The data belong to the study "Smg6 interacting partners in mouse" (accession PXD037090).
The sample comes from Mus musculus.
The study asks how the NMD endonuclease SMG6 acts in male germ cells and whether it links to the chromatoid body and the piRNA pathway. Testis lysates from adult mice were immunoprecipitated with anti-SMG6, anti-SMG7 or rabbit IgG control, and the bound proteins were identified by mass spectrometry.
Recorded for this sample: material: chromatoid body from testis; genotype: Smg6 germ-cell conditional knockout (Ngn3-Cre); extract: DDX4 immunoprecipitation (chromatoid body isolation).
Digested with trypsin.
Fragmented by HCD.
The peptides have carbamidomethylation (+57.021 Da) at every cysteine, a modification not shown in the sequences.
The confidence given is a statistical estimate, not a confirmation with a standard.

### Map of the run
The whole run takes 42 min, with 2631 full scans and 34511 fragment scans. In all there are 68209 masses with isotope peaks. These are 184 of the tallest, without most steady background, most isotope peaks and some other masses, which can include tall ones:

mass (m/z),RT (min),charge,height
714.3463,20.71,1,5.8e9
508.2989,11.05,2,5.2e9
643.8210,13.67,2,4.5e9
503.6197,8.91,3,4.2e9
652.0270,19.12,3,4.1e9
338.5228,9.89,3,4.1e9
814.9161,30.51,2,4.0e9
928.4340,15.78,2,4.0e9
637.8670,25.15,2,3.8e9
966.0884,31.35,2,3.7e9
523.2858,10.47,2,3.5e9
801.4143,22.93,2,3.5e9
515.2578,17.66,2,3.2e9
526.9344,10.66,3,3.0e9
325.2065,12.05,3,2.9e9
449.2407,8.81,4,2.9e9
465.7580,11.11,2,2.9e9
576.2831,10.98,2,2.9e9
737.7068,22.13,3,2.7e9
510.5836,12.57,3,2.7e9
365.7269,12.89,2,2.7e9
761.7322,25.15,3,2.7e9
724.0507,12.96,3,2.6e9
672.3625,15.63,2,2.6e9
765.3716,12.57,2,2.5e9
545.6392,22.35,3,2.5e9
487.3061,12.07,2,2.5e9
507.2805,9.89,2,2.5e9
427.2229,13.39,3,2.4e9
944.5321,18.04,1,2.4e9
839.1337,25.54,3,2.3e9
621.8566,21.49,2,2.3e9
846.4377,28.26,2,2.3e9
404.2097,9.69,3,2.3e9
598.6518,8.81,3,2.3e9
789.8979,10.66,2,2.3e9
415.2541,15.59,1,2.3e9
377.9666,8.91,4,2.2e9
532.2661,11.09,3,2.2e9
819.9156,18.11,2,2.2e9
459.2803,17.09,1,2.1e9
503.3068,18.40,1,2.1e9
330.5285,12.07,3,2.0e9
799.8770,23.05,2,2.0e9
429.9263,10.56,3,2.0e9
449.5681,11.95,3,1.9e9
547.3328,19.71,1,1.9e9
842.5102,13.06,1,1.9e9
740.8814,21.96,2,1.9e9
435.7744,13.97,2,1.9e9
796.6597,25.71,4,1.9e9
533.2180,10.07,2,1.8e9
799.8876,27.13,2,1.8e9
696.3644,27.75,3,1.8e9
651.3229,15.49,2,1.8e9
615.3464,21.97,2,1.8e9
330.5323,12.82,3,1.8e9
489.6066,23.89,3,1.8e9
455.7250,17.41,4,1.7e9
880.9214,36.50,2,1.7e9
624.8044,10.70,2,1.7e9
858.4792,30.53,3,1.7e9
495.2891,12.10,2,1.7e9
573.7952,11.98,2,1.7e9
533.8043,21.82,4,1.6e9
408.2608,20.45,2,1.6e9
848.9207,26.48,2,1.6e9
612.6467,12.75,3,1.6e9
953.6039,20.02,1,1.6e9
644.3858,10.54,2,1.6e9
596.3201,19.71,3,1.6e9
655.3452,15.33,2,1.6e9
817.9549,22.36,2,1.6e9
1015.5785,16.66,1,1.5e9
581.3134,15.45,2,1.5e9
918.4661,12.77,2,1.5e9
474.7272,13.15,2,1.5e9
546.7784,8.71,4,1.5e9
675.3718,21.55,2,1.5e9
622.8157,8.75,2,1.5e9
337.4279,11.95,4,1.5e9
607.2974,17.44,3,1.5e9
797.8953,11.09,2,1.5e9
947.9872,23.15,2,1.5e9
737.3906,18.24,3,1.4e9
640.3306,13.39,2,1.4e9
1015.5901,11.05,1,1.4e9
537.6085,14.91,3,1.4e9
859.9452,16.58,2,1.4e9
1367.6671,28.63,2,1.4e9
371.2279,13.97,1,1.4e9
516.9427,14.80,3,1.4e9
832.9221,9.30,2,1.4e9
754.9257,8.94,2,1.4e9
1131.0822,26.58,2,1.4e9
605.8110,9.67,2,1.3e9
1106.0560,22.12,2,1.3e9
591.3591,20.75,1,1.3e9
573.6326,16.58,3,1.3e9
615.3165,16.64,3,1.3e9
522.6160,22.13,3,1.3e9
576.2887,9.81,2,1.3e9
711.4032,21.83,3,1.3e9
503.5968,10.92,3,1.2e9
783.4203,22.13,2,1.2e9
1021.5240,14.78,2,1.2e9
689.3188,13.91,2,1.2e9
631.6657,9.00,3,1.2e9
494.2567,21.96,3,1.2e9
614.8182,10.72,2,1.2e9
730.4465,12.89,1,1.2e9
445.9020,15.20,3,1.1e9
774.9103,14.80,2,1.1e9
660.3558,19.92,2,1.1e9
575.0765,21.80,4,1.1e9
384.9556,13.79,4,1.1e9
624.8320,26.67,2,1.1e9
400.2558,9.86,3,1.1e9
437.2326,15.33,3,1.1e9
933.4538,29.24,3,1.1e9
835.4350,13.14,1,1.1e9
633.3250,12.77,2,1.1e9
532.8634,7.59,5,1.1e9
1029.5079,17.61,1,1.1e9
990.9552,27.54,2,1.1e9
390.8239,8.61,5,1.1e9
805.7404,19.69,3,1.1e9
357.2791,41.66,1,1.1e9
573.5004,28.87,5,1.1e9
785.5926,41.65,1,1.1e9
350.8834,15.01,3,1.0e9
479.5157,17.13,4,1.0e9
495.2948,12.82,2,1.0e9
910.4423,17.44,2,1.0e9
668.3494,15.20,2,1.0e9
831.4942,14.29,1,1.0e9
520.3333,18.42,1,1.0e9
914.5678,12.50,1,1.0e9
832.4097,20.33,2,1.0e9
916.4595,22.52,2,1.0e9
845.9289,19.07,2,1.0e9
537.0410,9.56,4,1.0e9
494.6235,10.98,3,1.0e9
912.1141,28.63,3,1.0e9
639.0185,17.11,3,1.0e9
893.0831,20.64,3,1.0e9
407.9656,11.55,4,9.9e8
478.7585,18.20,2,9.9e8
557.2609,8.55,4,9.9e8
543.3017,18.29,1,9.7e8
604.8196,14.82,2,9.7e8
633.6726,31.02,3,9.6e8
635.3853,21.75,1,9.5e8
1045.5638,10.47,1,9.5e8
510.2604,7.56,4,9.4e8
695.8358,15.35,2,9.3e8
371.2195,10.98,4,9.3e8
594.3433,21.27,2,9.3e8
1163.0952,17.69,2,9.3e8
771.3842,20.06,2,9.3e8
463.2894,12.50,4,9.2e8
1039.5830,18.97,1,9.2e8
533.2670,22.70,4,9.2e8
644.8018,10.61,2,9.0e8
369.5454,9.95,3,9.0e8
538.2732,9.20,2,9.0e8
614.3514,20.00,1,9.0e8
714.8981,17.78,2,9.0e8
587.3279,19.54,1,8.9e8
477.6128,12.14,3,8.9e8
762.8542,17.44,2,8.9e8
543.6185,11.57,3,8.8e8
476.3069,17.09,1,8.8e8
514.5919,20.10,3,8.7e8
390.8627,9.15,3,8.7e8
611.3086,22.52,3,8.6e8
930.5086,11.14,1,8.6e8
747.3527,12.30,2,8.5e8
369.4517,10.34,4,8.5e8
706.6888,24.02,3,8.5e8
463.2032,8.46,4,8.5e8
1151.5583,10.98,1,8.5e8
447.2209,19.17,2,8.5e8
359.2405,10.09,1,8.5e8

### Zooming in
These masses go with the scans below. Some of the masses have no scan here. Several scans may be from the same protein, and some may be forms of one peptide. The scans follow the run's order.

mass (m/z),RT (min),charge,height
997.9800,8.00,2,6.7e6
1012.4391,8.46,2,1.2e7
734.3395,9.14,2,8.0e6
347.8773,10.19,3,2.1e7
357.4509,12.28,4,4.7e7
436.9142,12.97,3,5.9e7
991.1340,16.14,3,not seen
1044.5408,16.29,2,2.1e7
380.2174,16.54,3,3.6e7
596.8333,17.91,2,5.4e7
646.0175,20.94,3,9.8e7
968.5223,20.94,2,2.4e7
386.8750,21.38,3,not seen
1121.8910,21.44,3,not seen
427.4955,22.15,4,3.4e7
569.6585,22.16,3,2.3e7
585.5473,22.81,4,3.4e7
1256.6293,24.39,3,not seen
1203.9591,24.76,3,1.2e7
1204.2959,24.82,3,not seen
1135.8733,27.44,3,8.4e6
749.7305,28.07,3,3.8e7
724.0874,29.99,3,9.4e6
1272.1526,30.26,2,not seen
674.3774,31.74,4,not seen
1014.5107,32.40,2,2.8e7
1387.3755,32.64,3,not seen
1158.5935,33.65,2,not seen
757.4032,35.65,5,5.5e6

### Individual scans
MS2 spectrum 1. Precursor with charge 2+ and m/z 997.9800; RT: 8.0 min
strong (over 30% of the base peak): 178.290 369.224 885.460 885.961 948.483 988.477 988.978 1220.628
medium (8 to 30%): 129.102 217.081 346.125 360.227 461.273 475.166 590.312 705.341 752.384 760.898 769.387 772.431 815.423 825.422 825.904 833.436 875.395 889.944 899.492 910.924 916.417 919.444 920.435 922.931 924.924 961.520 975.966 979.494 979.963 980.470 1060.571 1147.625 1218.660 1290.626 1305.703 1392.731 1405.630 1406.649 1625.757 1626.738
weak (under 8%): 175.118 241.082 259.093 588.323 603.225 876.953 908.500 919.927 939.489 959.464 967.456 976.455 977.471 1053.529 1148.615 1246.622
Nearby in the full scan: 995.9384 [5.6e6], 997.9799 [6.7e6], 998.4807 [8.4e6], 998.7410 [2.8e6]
Leading candidate: SEEEQSSASVKKDETNVK
Confidence in the match: 99%
From: Heterogeneous nuclear ribonucleoproteins C1/C2 (Hnrnpc, Q9Z204)
Peak assignments:
- y1-H2O, 129.102
- b2, 217.081
- int EE-H2O, 241.082
- int EE, 259.093
- b3, 346.125
- y3, 360.227
- y4, 461.273
- b4, 475.166
- y5, 590.312
- b5, 603.225
- y6, 705.341
- y14-NH3 2+, 752.384
- y14 2+, 760.898
- y7-H2O, 815.423
- y15 2+, 825.422
- y7, 833.436
- b16 2+, 875.395
- y16 2+, 889.944
- b17-NH3 2+, 916.417
- b17 2+, 924.924
- y8, 961.520
- parent-H2O 2+, 988.978
- y10, 1147.625
- y11, 1218.660
- b12, 1290.626
- y12, 1305.703
- y13, 1392.731
- b13, 1405.630

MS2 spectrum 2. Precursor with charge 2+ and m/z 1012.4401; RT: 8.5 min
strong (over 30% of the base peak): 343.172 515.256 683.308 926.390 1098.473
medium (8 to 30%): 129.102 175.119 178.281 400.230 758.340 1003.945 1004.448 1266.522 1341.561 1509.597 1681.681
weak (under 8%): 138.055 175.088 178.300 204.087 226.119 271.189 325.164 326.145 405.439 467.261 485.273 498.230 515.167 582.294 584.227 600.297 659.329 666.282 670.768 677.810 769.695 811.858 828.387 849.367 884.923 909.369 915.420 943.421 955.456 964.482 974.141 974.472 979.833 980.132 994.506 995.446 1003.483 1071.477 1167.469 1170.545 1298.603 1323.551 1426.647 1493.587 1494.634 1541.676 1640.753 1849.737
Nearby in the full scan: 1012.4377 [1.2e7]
Leading candidate: RADPQDGADPQDGADPQDR
Confidence in the match: 90%
From: Germ cell nuclear acidic protein (Gcna, A0A1D9BZF0)
Peak assignments:
- y1, 175.119
- int PQ, 226.119
- b3-H2O, 325.164
- b3-NH3, 326.145
- b3, 343.172
- y4-NH3, 498.230
- y4, 515.256
- int PQDGAD, 584.227
- b6-NH3, 666.282
- b6, 683.308
- y7, 758.340
- b9-NH3, 909.369
- b9, 926.390
- y10, 1098.473
- b12, 1266.522
- b13, 1323.551
- y13, 1341.561
- b15, 1509.597
- y16, 1681.681
- b18, 1849.737

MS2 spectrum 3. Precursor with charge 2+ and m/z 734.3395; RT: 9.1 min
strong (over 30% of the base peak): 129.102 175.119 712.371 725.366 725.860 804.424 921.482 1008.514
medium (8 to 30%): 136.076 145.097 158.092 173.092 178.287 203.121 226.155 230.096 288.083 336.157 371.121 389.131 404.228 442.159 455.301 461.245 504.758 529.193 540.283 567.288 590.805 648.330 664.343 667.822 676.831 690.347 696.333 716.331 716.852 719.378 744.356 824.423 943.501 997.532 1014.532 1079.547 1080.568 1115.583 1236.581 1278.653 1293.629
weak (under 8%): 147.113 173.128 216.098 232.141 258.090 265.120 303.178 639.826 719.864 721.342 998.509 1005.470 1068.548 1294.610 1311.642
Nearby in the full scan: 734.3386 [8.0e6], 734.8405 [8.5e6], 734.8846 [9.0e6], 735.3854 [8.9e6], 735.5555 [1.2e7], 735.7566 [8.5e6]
Leading candidate: N[Deamidated]GDTASPKEYTAGR
Confidence in the match: 99%
From: Protein disulfide-isomerase (P4hb, P09103)
Peak assignments:
- Y immonium, 136.076
- int TA-CO, 145.097
- y1-NH3, 158.092
- int TA, 173.092
- y1, 175.119
- int PK, 226.155
- y2, 232.141
- int YT, 265.120
- b3, 288.083
- y3, 303.178
- int YTA, 336.157
- b4-H2O, 371.121
- b4, 389.131
- y4, 404.228
- b5-H2O, 442.159
- y8 2+, 461.245
- y9 2+, 504.758
- b6-H2O, 529.193
- y10 2+, 540.283
- y5, 567.288
- y11 2+, 590.805
- y13-H2O 2+, 667.822
- y13 2+, 676.831
- int PKEYTA, 690.347
- y6, 696.333
- y7, 824.423
- y8, 921.482
- y9, 1008.514
- y10, 1079.547

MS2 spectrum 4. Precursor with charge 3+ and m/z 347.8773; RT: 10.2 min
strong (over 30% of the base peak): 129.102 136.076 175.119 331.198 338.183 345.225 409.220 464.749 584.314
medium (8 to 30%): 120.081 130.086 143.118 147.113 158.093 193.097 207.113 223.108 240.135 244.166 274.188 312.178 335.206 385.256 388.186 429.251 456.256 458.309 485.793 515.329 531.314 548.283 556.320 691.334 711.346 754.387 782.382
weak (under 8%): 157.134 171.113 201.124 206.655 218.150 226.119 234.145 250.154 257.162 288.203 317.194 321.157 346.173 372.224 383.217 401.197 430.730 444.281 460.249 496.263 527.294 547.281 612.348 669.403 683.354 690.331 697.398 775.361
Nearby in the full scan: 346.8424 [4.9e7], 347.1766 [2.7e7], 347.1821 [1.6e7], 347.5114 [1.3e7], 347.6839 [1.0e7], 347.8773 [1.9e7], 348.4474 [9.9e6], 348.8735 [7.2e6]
Leading candidate: AIRDAGLAVR
Confidence in the match: 99%
From: Bifunctional purine biosynthesis protein ATIC (Atic, Q9CWJ9)
Peak assignments:
- a2, 157.134
- y1-NH3, 158.093
- y1, 175.119
- y2-NH3, 257.162
- y2, 274.188
- y3, 345.225
- y8 2+, 429.251
- b4, 456.256
- y4, 458.309
- y9 2+, 485.793
- y5, 515.329
- b5, 527.294
- a6, 556.320
- b6, 584.314
- a7, 669.403
- b7, 697.398

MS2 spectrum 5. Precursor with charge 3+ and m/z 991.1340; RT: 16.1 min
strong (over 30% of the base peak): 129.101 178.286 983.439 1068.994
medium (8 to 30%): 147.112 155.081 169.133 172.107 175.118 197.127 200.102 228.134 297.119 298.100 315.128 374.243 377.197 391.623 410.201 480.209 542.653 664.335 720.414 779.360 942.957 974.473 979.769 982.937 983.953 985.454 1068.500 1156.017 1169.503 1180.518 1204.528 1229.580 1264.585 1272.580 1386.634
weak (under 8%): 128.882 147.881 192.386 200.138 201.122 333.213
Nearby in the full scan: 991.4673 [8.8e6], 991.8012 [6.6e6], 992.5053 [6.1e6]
Leading candidate: QADLSFSSPVEMKNEKSEEEQSSASVK
Confidence in the match: 90%
From: Heterogeneous nuclear ribonucleoproteins C1/C2 (Hnrnpc, Q9Z204)
Peak assignments:
- y1-H2O, 129.101
- y1, 147.112
- a2, 172.107
- b2, 200.102
- b3-H2O, 297.119
- b3-NH3, 298.100
- b3, 315.128
- y3, 333.213
- b4-H2O, 410.201
- parent-NH3 3+, 985.454
- y19 2+, 1068.500
- b19 2+, 1068.994
- y11, 1180.518
- y23 2+, 1272.580
- y25 2+, 1386.634

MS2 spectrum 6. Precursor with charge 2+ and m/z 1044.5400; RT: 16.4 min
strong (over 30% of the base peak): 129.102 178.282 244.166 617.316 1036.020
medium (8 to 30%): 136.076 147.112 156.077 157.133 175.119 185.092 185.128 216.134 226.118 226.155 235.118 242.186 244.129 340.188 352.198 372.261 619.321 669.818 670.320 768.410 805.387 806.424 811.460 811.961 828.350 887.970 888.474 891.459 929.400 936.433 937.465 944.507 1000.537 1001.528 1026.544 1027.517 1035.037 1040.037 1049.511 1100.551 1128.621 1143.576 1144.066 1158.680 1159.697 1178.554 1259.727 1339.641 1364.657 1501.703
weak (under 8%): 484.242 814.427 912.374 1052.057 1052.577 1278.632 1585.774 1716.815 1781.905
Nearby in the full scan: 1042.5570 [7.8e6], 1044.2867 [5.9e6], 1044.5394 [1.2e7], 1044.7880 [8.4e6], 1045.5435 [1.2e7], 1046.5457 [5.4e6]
Leading candidate: YGMNPHQTPAQLYTLKPK with an M+1 precursor
Confidence in the match: 90%
From: Bifunctional purine biosynthesis protein ATIC (Atic, Q9CWJ9)
Peak assignments:
- y1-H2O, 129.102
- Y immonium, 136.076
- y1, 147.112
- y2-H2O, 226.155
- y2, 244.166
- y3, 372.261
- b12 2+, 669.818
- b12 2+ isotope, 670.320
- y14 2+, 811.460
- y14 2+ isotope, 811.961
- b7, 828.350
- b8-NH3, 912.374
- b8, 929.400
- parent-H2O 2+, 1035.037
- y10, 1158.680
- y11, 1259.727
- b13, 1501.703

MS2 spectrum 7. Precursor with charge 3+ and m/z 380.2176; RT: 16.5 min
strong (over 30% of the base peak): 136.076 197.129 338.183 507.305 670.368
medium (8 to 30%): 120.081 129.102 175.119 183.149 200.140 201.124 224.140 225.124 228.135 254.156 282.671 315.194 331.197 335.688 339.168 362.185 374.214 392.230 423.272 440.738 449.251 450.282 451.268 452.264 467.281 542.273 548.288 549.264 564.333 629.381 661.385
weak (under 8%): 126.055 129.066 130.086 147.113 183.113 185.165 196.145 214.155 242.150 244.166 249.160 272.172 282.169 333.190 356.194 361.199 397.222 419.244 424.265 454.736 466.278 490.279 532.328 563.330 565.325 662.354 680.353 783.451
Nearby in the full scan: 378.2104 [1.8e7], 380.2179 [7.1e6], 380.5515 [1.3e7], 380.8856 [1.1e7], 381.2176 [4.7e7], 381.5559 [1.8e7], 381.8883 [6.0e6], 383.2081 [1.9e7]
Leading candidate: QLNLYGFRK
Confidence in the match: 99%
From: Heat shock factor protein 5 (Hsf5, Q5ND04)
Peak assignments:
- F immonium, 120.081
- y1-H2O, 129.102
- y1-NH3, 130.086
- Y immonium, 136.076
- y1, 147.113
- int LN-CO, 200.140
- a2, 214.155
- b2-H2O, 224.140
- b2-NH3, 225.124
- int LN, 228.135
- b2, 242.150
- y4 2+, 254.156
- y5 2+, 335.688
- b3-H2O, 338.183
- b3-NH3, 339.168
- b3, 356.194
- int GFR, 361.199
- parent-H2O 3+, 374.214
- y6 2+, 392.230
- y7-NH3 2+, 440.738
- y7 2+, 449.251
- y3, 450.282
- b4-H2O, 451.268
- y4-NH3, 490.279
- y4, 507.305
- y5, 670.368
- y6, 783.451

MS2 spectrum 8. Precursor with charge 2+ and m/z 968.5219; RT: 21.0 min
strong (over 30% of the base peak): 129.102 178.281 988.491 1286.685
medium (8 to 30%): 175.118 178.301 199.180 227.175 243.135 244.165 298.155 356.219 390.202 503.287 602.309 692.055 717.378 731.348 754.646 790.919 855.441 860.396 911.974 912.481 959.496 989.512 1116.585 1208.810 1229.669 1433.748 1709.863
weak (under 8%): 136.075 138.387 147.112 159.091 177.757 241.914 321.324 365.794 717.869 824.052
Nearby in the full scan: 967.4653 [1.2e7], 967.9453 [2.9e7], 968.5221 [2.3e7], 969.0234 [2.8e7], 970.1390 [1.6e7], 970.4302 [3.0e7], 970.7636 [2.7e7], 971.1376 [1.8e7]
Leading candidate: ILEFFGLKKEECPAVR
Confidence in the match: 99%
From: Protein disulfide-isomerase (P4hb, P09103)
Peak assignments:
- y1, 175.118
- a2, 199.180
- b2, 227.175
- int LE, 243.135
- b3, 356.219
- int LEF, 390.202
- b4, 503.287
- y5, 602.309
- y12 2+, 717.378
- y6, 731.348
- y13 2+, 790.919
- y14 2+, 855.441
- y7, 860.396
- y15 2+, 911.974
- y15 2+ isotope, 912.481
- y8, 988.491
- y9, 1116.585
- y10, 1229.669
- y11, 1286.685
- y12, 1433.748
- y14, 1709.863

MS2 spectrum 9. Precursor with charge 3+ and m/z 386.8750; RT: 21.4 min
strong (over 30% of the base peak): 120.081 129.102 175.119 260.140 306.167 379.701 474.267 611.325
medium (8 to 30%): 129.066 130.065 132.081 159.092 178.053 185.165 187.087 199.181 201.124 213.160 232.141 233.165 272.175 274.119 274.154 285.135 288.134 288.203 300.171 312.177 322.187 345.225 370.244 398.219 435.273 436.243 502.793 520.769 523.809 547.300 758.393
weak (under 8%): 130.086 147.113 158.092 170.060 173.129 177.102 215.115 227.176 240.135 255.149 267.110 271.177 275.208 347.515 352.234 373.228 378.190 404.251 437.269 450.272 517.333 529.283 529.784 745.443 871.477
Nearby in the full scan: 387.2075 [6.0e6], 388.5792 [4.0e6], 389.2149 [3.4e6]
Leading candidate: TWLFHEIGR
Confidence in the match: 99%
From: Outer dynein arm-docking complex subunit 4 (Odad4, Q9D4B2)
Peak assignments:
- F immonium, 120.081
- y1-NH3, 158.092
- W immonium, 159.092
- y1, 175.119
- y2-NH3, 215.115
- y2, 232.141
- a2, 260.140
- int HE, 267.110
- int WL-CO, 272.175
- int FH, 285.135
- b2, 288.134
- int WL, 300.171
- y5 2+, 306.167
- y3, 345.225
- y6 2+, 379.701
- int LFH, 398.219
- y7 2+, 436.243
- y4, 474.267
- y8-NH3 2+, 520.769
- y8 2+, 529.283
- y8 2+ isotope, 529.784
- y5, 611.325
- y6, 758.393
- y7, 871.477

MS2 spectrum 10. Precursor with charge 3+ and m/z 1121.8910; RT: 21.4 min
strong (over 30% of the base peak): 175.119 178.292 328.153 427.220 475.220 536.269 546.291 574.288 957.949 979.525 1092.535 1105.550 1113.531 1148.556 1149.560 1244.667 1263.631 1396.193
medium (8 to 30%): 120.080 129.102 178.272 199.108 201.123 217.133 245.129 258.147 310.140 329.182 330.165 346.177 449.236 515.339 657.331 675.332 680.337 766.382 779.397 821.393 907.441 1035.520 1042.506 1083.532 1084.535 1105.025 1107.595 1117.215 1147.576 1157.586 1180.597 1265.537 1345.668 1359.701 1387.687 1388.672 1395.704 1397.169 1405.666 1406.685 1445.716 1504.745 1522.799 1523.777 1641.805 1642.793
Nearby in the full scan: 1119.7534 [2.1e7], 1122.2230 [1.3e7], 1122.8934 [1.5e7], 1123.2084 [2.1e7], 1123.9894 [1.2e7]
Leading candidate: FPTEVTYTLQPSATSVHVQQGPQTMVSSSQK
Confidence in the match: 99%
From: Heat shock factor protein 5 (Hsf5, Q5ND04)
Peak assignments:
- F immonium, 120.080
- y1-H2O, 129.102
- int PT, 199.108
- int VT, 201.123
- a2, 217.133
- b2, 245.129
- y2-NH3, 258.147
- int PTE-H2O, 310.140
- int PTE, 328.153
- int TEV, 330.165
- b3, 346.177
- int PTEV, 427.220
- y4, 449.236
- b4, 475.220
- y5, 536.269
- a5, 546.291
- b5, 574.288
- b6-H2O, 657.331
- b6, 675.332
- y7, 766.382
- b19-NH3 2+, 1035.520
- y21-H2O 2+, 1083.532
- y10, 1092.535
- y22-H2O 2+, 1147.576
- y11, 1149.560
- b10, 1180.597
- y24 2+, 1263.631
- y26 2+, 1395.704
- y13, 1405.666
- y14, 1504.745
- y15, 1641.805

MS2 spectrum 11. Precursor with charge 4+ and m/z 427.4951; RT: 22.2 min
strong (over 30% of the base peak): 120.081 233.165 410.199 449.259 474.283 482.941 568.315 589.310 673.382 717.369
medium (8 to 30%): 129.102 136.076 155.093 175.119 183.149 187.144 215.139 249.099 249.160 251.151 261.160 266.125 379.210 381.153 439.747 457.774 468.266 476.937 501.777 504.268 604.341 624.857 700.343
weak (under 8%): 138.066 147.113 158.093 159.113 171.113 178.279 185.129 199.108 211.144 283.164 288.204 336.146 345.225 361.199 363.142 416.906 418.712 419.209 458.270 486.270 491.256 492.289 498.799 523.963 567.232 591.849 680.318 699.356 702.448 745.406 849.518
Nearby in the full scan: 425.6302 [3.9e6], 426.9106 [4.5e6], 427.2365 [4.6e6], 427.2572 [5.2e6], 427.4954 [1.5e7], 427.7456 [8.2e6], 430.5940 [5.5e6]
Leading candidate: FITPLKEALEAYRR
Confidence in the match: 99%
From: DNA polymerase epsilon subunit 3 (Pole3, Q9JKP7)
Peak assignments:
- F immonium, 120.081
- Y immonium, 136.076
- y1-NH3, 158.093
- int TP-CO, 171.113
- y1, 175.119
- int PL-CO, 183.149
- int AL, 185.129
- int IT-CO, 187.144
- int TP, 199.108
- int PL, 211.144
- int IT, 215.139
- a2, 233.165
- b2, 261.160
- y4 2+, 283.164
- y9 3+, 379.210
- y10 3+, 416.906
- y7 2+, 439.747
- y11 3+, 449.259
- y12 3+, 482.941
- y8 2+, 504.268
- y9 2+, 568.315
- y10 2+, 624.857
- y11 2+, 673.382

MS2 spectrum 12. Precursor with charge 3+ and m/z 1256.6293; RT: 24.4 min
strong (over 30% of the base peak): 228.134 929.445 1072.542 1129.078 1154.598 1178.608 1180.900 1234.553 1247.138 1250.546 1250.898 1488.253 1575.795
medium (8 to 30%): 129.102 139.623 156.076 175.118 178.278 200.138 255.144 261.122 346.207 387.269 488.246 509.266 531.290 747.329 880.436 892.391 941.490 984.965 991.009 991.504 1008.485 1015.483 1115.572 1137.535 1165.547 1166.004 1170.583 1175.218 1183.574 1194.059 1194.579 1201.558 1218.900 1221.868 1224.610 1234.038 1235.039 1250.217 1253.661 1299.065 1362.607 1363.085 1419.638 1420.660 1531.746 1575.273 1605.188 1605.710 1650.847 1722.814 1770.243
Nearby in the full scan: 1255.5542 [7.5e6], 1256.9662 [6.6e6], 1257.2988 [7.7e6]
Leading candidate: INPYMSSPCHIEMILTEKEQIVPKPEEEVAQK
Confidence in the match: 90%
From: Large ribosomal subunit protein uL22 (Rpl17, Q9CPR4)
Peak assignments:
- y1-H2O, 129.102
- a2, 200.138
- b2, 228.134
- y3, 346.207
- b4, 488.246
- y8, 929.445
- y17 2+, 991.504
- b19 2+, 1137.535
- y10, 1154.598
- b20 2+, 1201.558
- y11, 1253.661
- y25 2+, 1488.253
- y26 2+, 1531.746
- y27 2+, 1575.273

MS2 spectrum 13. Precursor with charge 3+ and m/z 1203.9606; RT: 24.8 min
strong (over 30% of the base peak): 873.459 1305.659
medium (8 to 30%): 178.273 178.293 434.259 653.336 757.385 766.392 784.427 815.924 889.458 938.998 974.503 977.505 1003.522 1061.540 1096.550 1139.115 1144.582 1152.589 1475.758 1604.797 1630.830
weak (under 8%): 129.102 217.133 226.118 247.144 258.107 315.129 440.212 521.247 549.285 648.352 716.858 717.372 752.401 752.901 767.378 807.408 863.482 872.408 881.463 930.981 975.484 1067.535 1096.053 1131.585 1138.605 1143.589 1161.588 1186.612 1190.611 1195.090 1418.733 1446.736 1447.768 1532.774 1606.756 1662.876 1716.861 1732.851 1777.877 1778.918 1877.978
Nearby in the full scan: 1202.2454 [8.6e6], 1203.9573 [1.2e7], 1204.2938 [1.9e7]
Leading candidate: LKEQLNHNPSPSSVVFVQEGLPFSTPQVDSSIK with an M+1 precursor
Confidence in the match: 99%
From: Heat shock factor protein 5 (Hsf5, Q5ND04)
Peak assignments:
- y1-H2O, 129.102
- int PQ, 226.118
- int VF, 247.144
- int EQ, 258.107
- int QEG, 315.129
- y4, 434.259
- int PQVD, 440.212
- y5, 549.285
- y6, 648.352
- y12 2+, 653.336
- b13 2+, 716.858
- b14-H2O 2+, 757.385
- b14 2+, 766.392
- b15-NH3 2+, 807.408
- b15 2+, 815.924
- b7, 863.482
- y8, 873.459
- b16 2+, 889.458
- b17 2+, 938.998
- y9, 974.503
- b8, 977.505
- y10, 1061.540
- b19 2+, 1067.535
- b20 2+, 1096.053
- b20 2+ isotope, 1096.550
- b10-H2O, 1143.589
- b10-NH3, 1144.582
- b21 2+, 1152.589
- b10, 1161.588
- y11-H2O, 1190.611
- y12, 1305.659
- y13, 1418.733
- y14, 1475.758
- y15, 1604.797
- b15, 1630.830
- y16, 1732.851
- b16, 1777.877

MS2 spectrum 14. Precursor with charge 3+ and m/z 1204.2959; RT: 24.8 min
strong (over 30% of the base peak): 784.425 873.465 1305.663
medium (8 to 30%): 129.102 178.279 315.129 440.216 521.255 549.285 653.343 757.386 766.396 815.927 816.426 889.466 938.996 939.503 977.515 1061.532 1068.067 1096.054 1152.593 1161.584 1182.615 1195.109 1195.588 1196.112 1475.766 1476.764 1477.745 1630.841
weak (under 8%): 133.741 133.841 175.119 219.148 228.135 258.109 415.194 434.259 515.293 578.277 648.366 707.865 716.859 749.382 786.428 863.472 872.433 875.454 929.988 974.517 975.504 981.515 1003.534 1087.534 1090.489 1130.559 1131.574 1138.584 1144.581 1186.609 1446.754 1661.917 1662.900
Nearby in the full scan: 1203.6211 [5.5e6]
Leading candidate: LKEQLNHNPSPSSVVFVQEGLPFSTPQVDSSIK with an M+2 precursor
Confidence in the match: 99%
From: Heat shock factor protein 5 (Hsf5, Q5ND04)
Peak assignments:
- y1-H2O, 129.102
- int LN, 228.135
- int EQ, 258.109
- int QEG, 315.129
- y4, 434.259
- y5, 549.285
- y6, 648.366
- y12 2+, 653.343
- b13-H2O 2+, 707.865
- b13 2+, 716.859
- b14-H2O 2+, 757.386
- b14 2+, 766.396
- b15 2+, 815.927
- b15 2+ isotope, 816.426
- b7, 863.472
- y8, 873.465
- b16 2+, 889.466
- b17-H2O 2+, 929.988
- b17 2+, 938.996
- b17 2+ isotope, 939.503
- y9, 974.517
- b8, 977.515
- y10, 1061.532
- b20-NH3 2+, 1087.534
- b20 2+, 1096.054
- b10-NH3, 1144.581
- b21 2+, 1152.593
- b10, 1161.584
- y12, 1305.663
- y14, 1475.766
- y14 isotope, 1476.764
- b15, 1630.841

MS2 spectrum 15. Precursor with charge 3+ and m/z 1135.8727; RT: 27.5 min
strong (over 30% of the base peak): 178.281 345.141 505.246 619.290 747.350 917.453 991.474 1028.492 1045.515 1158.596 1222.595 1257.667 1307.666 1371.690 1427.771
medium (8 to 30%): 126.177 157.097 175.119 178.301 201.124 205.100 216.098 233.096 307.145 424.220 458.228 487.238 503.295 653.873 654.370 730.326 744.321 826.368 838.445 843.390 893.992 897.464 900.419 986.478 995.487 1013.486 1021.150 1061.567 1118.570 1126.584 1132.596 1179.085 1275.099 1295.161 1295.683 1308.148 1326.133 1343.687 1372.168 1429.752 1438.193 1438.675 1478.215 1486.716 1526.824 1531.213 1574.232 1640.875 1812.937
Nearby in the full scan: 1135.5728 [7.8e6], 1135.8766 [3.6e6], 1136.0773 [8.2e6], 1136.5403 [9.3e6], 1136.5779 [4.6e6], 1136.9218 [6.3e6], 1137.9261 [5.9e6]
Leading candidate: TMISPPQTPENADEMSPDAFLASVEKDAKER with an M+1 precursor
Confidence in the match: 90%
From: Tetratricopeptide repeat protein 12 (Ttc12, Q8BW49)
Peak assignments:
- y1, 175.119
- a2, 205.100
- b2, 233.096
- y4, 503.295
- y15 2+, 838.445
- y9, 1061.567
- y10, 1132.596
- y23 2+, 1275.099
- y26 2+, 1438.193
- y27-NH3 2+, 1478.215
- y27 2+, 1486.716

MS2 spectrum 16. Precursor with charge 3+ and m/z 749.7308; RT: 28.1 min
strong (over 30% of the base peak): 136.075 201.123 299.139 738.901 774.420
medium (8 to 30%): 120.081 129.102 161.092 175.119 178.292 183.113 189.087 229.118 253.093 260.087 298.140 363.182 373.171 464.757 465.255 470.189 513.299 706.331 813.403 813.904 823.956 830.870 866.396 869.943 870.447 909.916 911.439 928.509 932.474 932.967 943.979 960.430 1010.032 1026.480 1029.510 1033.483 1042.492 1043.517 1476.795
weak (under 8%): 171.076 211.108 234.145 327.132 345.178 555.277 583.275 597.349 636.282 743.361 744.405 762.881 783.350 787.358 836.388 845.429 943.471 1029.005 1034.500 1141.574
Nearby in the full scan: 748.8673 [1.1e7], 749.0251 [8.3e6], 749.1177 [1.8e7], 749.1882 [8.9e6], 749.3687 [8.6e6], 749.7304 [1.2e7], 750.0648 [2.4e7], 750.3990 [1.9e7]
Leading candidate: EVSDGIVAPGYEEEALKILSK
Confidence in the match: 90%
From: Bifunctional purine biosynthesis protein ATIC (Atic, Q9CWJ9)
Peak assignments:
- y1-H2O, 129.102
- Y immonium, 136.075
- a2, 201.123
- b2-H2O, 211.108
- b2, 229.118
- y2, 234.145
- int SDG, 260.087
- b3-H2O, 298.140
- int SDGI, 373.171
- b5-H2O, 470.189
- b6-H2O, 583.275
- y13 2+, 738.901
- y14 2+, 774.420
- y15 2+, 823.956
- y19 2+, 1010.032
- y13, 1476.795

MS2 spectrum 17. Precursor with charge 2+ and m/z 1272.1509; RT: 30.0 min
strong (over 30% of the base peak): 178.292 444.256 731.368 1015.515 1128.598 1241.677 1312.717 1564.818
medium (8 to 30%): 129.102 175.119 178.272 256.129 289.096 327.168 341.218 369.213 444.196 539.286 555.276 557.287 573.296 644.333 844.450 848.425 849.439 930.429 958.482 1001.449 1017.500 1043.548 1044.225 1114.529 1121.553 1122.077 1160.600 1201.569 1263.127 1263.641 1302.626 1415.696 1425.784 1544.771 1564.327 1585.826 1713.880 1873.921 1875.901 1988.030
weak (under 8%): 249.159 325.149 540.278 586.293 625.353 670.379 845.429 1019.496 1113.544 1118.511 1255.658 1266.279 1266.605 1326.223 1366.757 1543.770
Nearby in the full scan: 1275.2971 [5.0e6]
Leading candidate: ITSPSALCQCIALLGNISAEPTAR
Confidence in the match: 99%
From: Tetratricopeptide repeat protein 12 (Ttc12, Q8BW49)
Peak assignments:
- y1, 175.119
- int PSA, 256.129
- int CQ, 289.096
- int PSAL, 369.213
- y4, 444.256
- b6-H2O, 539.286
- b6, 557.287
- y5, 573.296
- y6, 644.333
- b7, 670.379
- y7, 731.368
- y8, 844.450
- b9, 958.482
- y10, 1015.515
- b10, 1118.511
- y21 2+, 1121.553
- y11, 1128.598
- y12, 1241.677
- parent-H2O 2+, 1263.127
- parent-NH3 2+, 1263.641
- b12, 1302.626
- y13, 1312.717
- b13, 1415.696
- y14, 1425.784
- b15, 1585.826
- y16, 1713.880
- y17, 1873.921

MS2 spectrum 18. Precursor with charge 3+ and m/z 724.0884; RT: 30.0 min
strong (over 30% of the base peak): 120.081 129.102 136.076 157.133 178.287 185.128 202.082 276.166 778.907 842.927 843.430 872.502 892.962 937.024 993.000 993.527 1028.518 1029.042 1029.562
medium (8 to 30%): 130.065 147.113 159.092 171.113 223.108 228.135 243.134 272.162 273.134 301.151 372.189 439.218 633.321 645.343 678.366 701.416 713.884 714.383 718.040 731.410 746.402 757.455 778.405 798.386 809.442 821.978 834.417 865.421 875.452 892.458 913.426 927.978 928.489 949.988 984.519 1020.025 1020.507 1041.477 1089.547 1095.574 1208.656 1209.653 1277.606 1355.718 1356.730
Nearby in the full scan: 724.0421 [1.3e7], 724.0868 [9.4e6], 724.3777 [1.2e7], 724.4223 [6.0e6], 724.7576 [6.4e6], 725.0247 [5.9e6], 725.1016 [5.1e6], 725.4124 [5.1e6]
Leading candidate: IALETELSNIRNELVSLKK
Confidence in the match: 90%
From: Synaptonemal complex protein 1 (Sycp1, Q62209)
Peak assignments:
- y1-H2O, 129.102
- y1, 147.113
- a2, 157.133
- b2, 185.128
- y13 2+, 757.455
- y14 2+, 821.978
- y15 2+, 872.502
- y16 2+, 937.024

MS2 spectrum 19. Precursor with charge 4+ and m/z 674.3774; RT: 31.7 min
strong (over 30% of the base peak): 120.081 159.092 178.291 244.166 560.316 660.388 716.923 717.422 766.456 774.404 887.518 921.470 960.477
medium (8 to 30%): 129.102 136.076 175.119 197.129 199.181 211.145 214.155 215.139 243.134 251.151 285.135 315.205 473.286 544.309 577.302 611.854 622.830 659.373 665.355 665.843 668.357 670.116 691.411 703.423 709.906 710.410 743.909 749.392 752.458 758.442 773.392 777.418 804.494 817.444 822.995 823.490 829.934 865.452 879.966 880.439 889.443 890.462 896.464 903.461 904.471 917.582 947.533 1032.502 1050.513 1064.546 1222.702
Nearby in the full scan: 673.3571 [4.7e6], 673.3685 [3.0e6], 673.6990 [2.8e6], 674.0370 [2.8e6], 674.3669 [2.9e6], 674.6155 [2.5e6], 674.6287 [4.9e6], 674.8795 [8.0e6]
Leading candidate: LLDFIKHNQLPLVIEFTEQTAPK
Confidence in the match: 90%
From: Protein disulfide-isomerase (P4hb, P09103)
Peak assignments:
- F immonium, 120.081
- y1-H2O, 129.102
- a2, 199.181
- int LP, 211.145
- int IE-CO, 215.139
- int IE, 243.134
- y2, 244.166
- y3, 315.205
- y5, 544.309
- b10 2+, 611.854
- y11-H2O 2+, 622.830
- b11 2+, 660.388
- parent-NH3 4+, 670.116
- b12 2+, 716.923
- b12 2+ isotope, 717.422
- b13 2+, 766.456
- y7, 774.404
- b14 2+, 822.995
- b14 2+ isotope, 823.490
- b15 2+, 887.518
- y8-H2O, 903.461
- y8-H2O isotope, 904.471
- y8, 921.470
- y9-H2O, 1032.502
- y9, 1050.513
- b10, 1222.702

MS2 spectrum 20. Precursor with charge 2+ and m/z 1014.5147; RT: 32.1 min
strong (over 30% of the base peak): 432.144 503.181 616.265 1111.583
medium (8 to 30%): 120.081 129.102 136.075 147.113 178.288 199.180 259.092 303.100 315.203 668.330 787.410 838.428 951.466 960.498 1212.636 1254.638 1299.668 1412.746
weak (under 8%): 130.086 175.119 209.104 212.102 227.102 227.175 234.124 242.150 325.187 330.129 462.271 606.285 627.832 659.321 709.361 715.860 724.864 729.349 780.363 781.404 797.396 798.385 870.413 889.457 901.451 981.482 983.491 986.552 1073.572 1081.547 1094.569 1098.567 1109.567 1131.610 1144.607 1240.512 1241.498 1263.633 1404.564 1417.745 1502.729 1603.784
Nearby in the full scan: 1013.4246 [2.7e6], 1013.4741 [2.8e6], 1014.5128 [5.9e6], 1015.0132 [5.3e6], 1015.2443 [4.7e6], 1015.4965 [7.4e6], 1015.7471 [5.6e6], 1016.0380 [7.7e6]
Leading candidate: [Acetyl]-MEEALLSTPINPNNFPAK
Confidence in the match: 99%
From: Heat shock factor protein 5 (Hsf5, Q5ND04)
Peak assignments:
- F immonium, 120.081
- y1-H2O, 129.102
- y1-NH3, 130.086
- y1, 147.113
- int LL-CO, 199.180
- int NP, 212.102
- int LL, 227.175
- int EE, 259.092
- b2, 303.100
- y3, 315.203
- int PIN, 325.187
- int EEA, 330.129
- b3, 432.144
- y4, 462.271
- b4, 503.181
- b5, 616.265
- b6, 729.349
- y7, 787.410
- y8, 901.451
- y10-NH3, 1094.569
- y10, 1111.583
- y11, 1212.636
- y12, 1299.668
- y13, 1412.746

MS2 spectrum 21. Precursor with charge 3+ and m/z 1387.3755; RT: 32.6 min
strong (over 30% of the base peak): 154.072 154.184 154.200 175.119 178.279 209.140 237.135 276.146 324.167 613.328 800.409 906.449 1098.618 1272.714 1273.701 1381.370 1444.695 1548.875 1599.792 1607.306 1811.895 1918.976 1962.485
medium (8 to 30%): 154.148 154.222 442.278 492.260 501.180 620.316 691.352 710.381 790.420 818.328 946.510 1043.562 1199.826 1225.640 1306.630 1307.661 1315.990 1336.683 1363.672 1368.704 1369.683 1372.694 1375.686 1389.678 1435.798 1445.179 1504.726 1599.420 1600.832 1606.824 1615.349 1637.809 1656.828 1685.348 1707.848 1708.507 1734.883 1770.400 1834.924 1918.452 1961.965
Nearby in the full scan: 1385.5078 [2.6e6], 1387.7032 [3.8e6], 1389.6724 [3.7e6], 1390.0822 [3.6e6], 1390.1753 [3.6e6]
Leading candidate: HVSPAGAAVGVPLSEDEARVCMVYDLYPTLTPLAVAYAR with an M+1 precursor
Confidence in the match: 90%
From: Bifunctional purine biosynthesis protein ATIC (Atic, Q9CWJ9)
Peak assignments:
- y1, 175.119
- a2, 209.140
- b2, 237.135
- b3, 324.167
- b5, 492.260
- b7, 620.316
- b8, 691.352
- b9, 790.420
- b11, 946.510
- b12, 1043.562
- y23 2+, 1336.683
- parent-NH3 3+, 1381.370
- y13, 1435.798
- y14, 1548.875
- b30 2+, 1599.792
- y28 2+, 1607.306
- y29 2+, 1656.828
- y30 2+, 1685.348
- y31 2+, 1734.883
- y32 2+, 1770.400

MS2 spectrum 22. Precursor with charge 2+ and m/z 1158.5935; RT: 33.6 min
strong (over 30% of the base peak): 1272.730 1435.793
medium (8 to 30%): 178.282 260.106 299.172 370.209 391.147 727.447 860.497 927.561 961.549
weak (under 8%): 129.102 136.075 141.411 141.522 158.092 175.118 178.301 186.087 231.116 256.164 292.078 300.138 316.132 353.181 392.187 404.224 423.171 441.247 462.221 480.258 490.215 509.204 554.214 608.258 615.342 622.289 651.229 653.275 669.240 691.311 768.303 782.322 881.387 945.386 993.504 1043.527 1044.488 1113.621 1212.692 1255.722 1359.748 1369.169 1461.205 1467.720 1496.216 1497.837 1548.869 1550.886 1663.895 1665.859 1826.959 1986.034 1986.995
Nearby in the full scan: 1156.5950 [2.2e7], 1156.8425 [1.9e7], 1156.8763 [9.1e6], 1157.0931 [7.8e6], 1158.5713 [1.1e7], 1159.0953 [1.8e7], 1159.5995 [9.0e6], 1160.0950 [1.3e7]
Leading candidate: VCMVYDLYPTLTPLAVAYAR
Confidence in the match: 99%
From: Bifunctional purine biosynthesis protein ATIC (Atic, Q9CWJ9)
Peak assignments:
- Y immonium, 136.075
- y1-NH3, 158.092
- y1, 175.118
- int MV, 231.116
- b2, 260.106
- int CM, 292.078
- b3, 391.147
- y3-NH3, 392.187
- a4, 462.221
- y4, 480.258
- b4, 490.215
- int MVYD, 509.204
- int CMVY, 554.214
- b5, 653.275
- b6, 768.303
- y8, 860.497
- b7, 881.387
- y9, 961.549
- y12, 1272.730
- y13, 1435.793
- y14, 1548.869
- y15, 1663.895
- y16, 1826.959

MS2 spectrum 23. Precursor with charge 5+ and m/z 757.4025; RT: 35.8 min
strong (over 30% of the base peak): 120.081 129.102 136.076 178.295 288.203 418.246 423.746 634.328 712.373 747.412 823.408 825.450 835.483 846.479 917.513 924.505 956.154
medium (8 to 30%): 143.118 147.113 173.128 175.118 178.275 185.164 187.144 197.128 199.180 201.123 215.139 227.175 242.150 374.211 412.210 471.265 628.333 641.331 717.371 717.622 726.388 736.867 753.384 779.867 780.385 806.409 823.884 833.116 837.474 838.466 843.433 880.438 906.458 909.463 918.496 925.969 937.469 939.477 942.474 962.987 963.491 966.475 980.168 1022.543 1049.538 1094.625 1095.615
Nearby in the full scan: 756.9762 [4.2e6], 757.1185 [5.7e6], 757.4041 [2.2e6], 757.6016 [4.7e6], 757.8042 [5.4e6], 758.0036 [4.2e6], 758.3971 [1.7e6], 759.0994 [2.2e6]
Leading candidate: RSGVAYIVAPSGSTADKVVIEACDELGIVLAHTDLR
Confidence in the match: 90%
From: Bifunctional purine biosynthesis protein ATIC (Atic, Q9CWJ9)
Peak assignments:
- Y immonium, 136.076
- y1, 175.118
- y2, 288.203
- b7 2+, 374.211
- b8 2+, 423.746
- b5, 471.265
- b6, 634.328
- y5, 641.331
- y6, 712.373
- y13 2+, 726.388
- b7, 747.412
- y14 2+, 806.409
- y7, 825.450
- b8, 846.479
- y16 2+, 906.458
- b9, 917.513
- y27 3+, 956.154
- y17 2+, 962.987
- y17 2+ isotope, 963.491
- y10, 1094.625

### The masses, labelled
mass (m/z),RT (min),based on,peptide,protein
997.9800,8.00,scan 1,SEEEQSSASVKKDETNVK,Hnrnpc
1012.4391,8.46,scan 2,RADPQDGADPQDGADPQDR,Gcna
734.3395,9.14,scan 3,N[Deamidated]GDTASPKEYTAGR,P4hb
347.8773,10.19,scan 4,AIRDAGLAVR,Atic
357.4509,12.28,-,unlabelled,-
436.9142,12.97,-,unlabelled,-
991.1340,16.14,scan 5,QADLSFSSPVEMKNEKSEEEQSSASVK,Hnrnpc
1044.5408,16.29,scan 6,YGMNPHQTPAQLYTLKPK with an M+1 precursor,Atic
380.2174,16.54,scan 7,QLNLYGFRK,Hsf5
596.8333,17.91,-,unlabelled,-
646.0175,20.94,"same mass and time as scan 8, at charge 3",ILEFFGLKKEECPAVR,P4hb
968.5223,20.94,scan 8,ILEFFGLKKEECPAVR,P4hb
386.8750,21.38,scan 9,TWLFHEIGR,Odad4
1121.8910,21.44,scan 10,FPTEVTYTLQPSATSVHVQQGPQTMVSSSQK,Hsf5
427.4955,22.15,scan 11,FITPLKEALEAYRR,Pole3
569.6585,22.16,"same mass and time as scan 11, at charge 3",FITPLKEALEAYRR,Pole3
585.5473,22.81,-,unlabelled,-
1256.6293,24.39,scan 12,INPYMSSPCHIEMILTEKEQIVPKPEEEVAQK,Rpl17
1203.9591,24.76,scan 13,LKEQLNHNPSPSSVVFVQEGLPFSTPQVDSSIK with an M+1 precursor,Hsf5
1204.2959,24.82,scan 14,LKEQLNHNPSPSSVVFVQEGLPFSTPQVDSSIK with an M+2 precursor,Hsf5
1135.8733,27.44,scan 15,TMISPPQTPENADEMSPDAFLASVEKDAKER with an M+1 precursor,Ttc12
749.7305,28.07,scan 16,EVSDGIVAPGYEEEALKILSK,Atic
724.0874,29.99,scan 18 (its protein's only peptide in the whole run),IALETELSNIRNELVSLKK,Sycp1 (rests on one peptide)
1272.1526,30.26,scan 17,ITSPSALCQCIALLGNISAEPTAR,Ttc12
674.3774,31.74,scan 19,LLDFIKHNQLPLVIEFTEQTAPK,P4hb
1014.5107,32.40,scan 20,[Acetyl]-MEEALLSTPINPNNFPAK,Hsf5
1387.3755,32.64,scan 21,HVSPAGAAVGVPLSEDEARVCMVYDLYPTLTPLAVAYAR with an M+1 precursor,Atic
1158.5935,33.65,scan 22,VCMVYDLYPTLTPLAVAYAR,Atic
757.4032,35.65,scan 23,RSGVAYIVAPSGSTADKVVIEACDELGIVLAHTDLR,Atic

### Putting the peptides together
- Scans 1 and 5: 2 peptides of Heterogeneous nuclear ribonucleoproteins C1/C2 (Hnrnpc, Q9Z204). These scans cover residues 225-258 of its 313 residues.
- Scans 3, 8 and 19: 3 peptides of Protein disulfide-isomerase (P4hb, P09103). These scans cover residues 109-122, 227-249 and 303-318 of its 509 residues.
- Scans 4, 6, 16, 21, 22 and 23: 6 peptides of Bifunctional purine biosynthesis protein ATIC (Atic, Q9CWJ9). These scans cover residues 40-49, 208-225, 267-305, 336-356 and 553-588 of its 592 residues.
- Scans 7, 10, 13, 14 and 20: 4 peptides of Heat shock factor protein 5 (Hsf5, Q5ND04). These scans cover residues 1-18, 97-105, 289-319 and 517-549 of its 624 residues.
- Scans 15 and 17: 2 peptides of Tetratricopeptide repeat protein 12 (Ttc12, Q8BW49). These scans cover residues 64-94 and 441-464 of its 704 residues.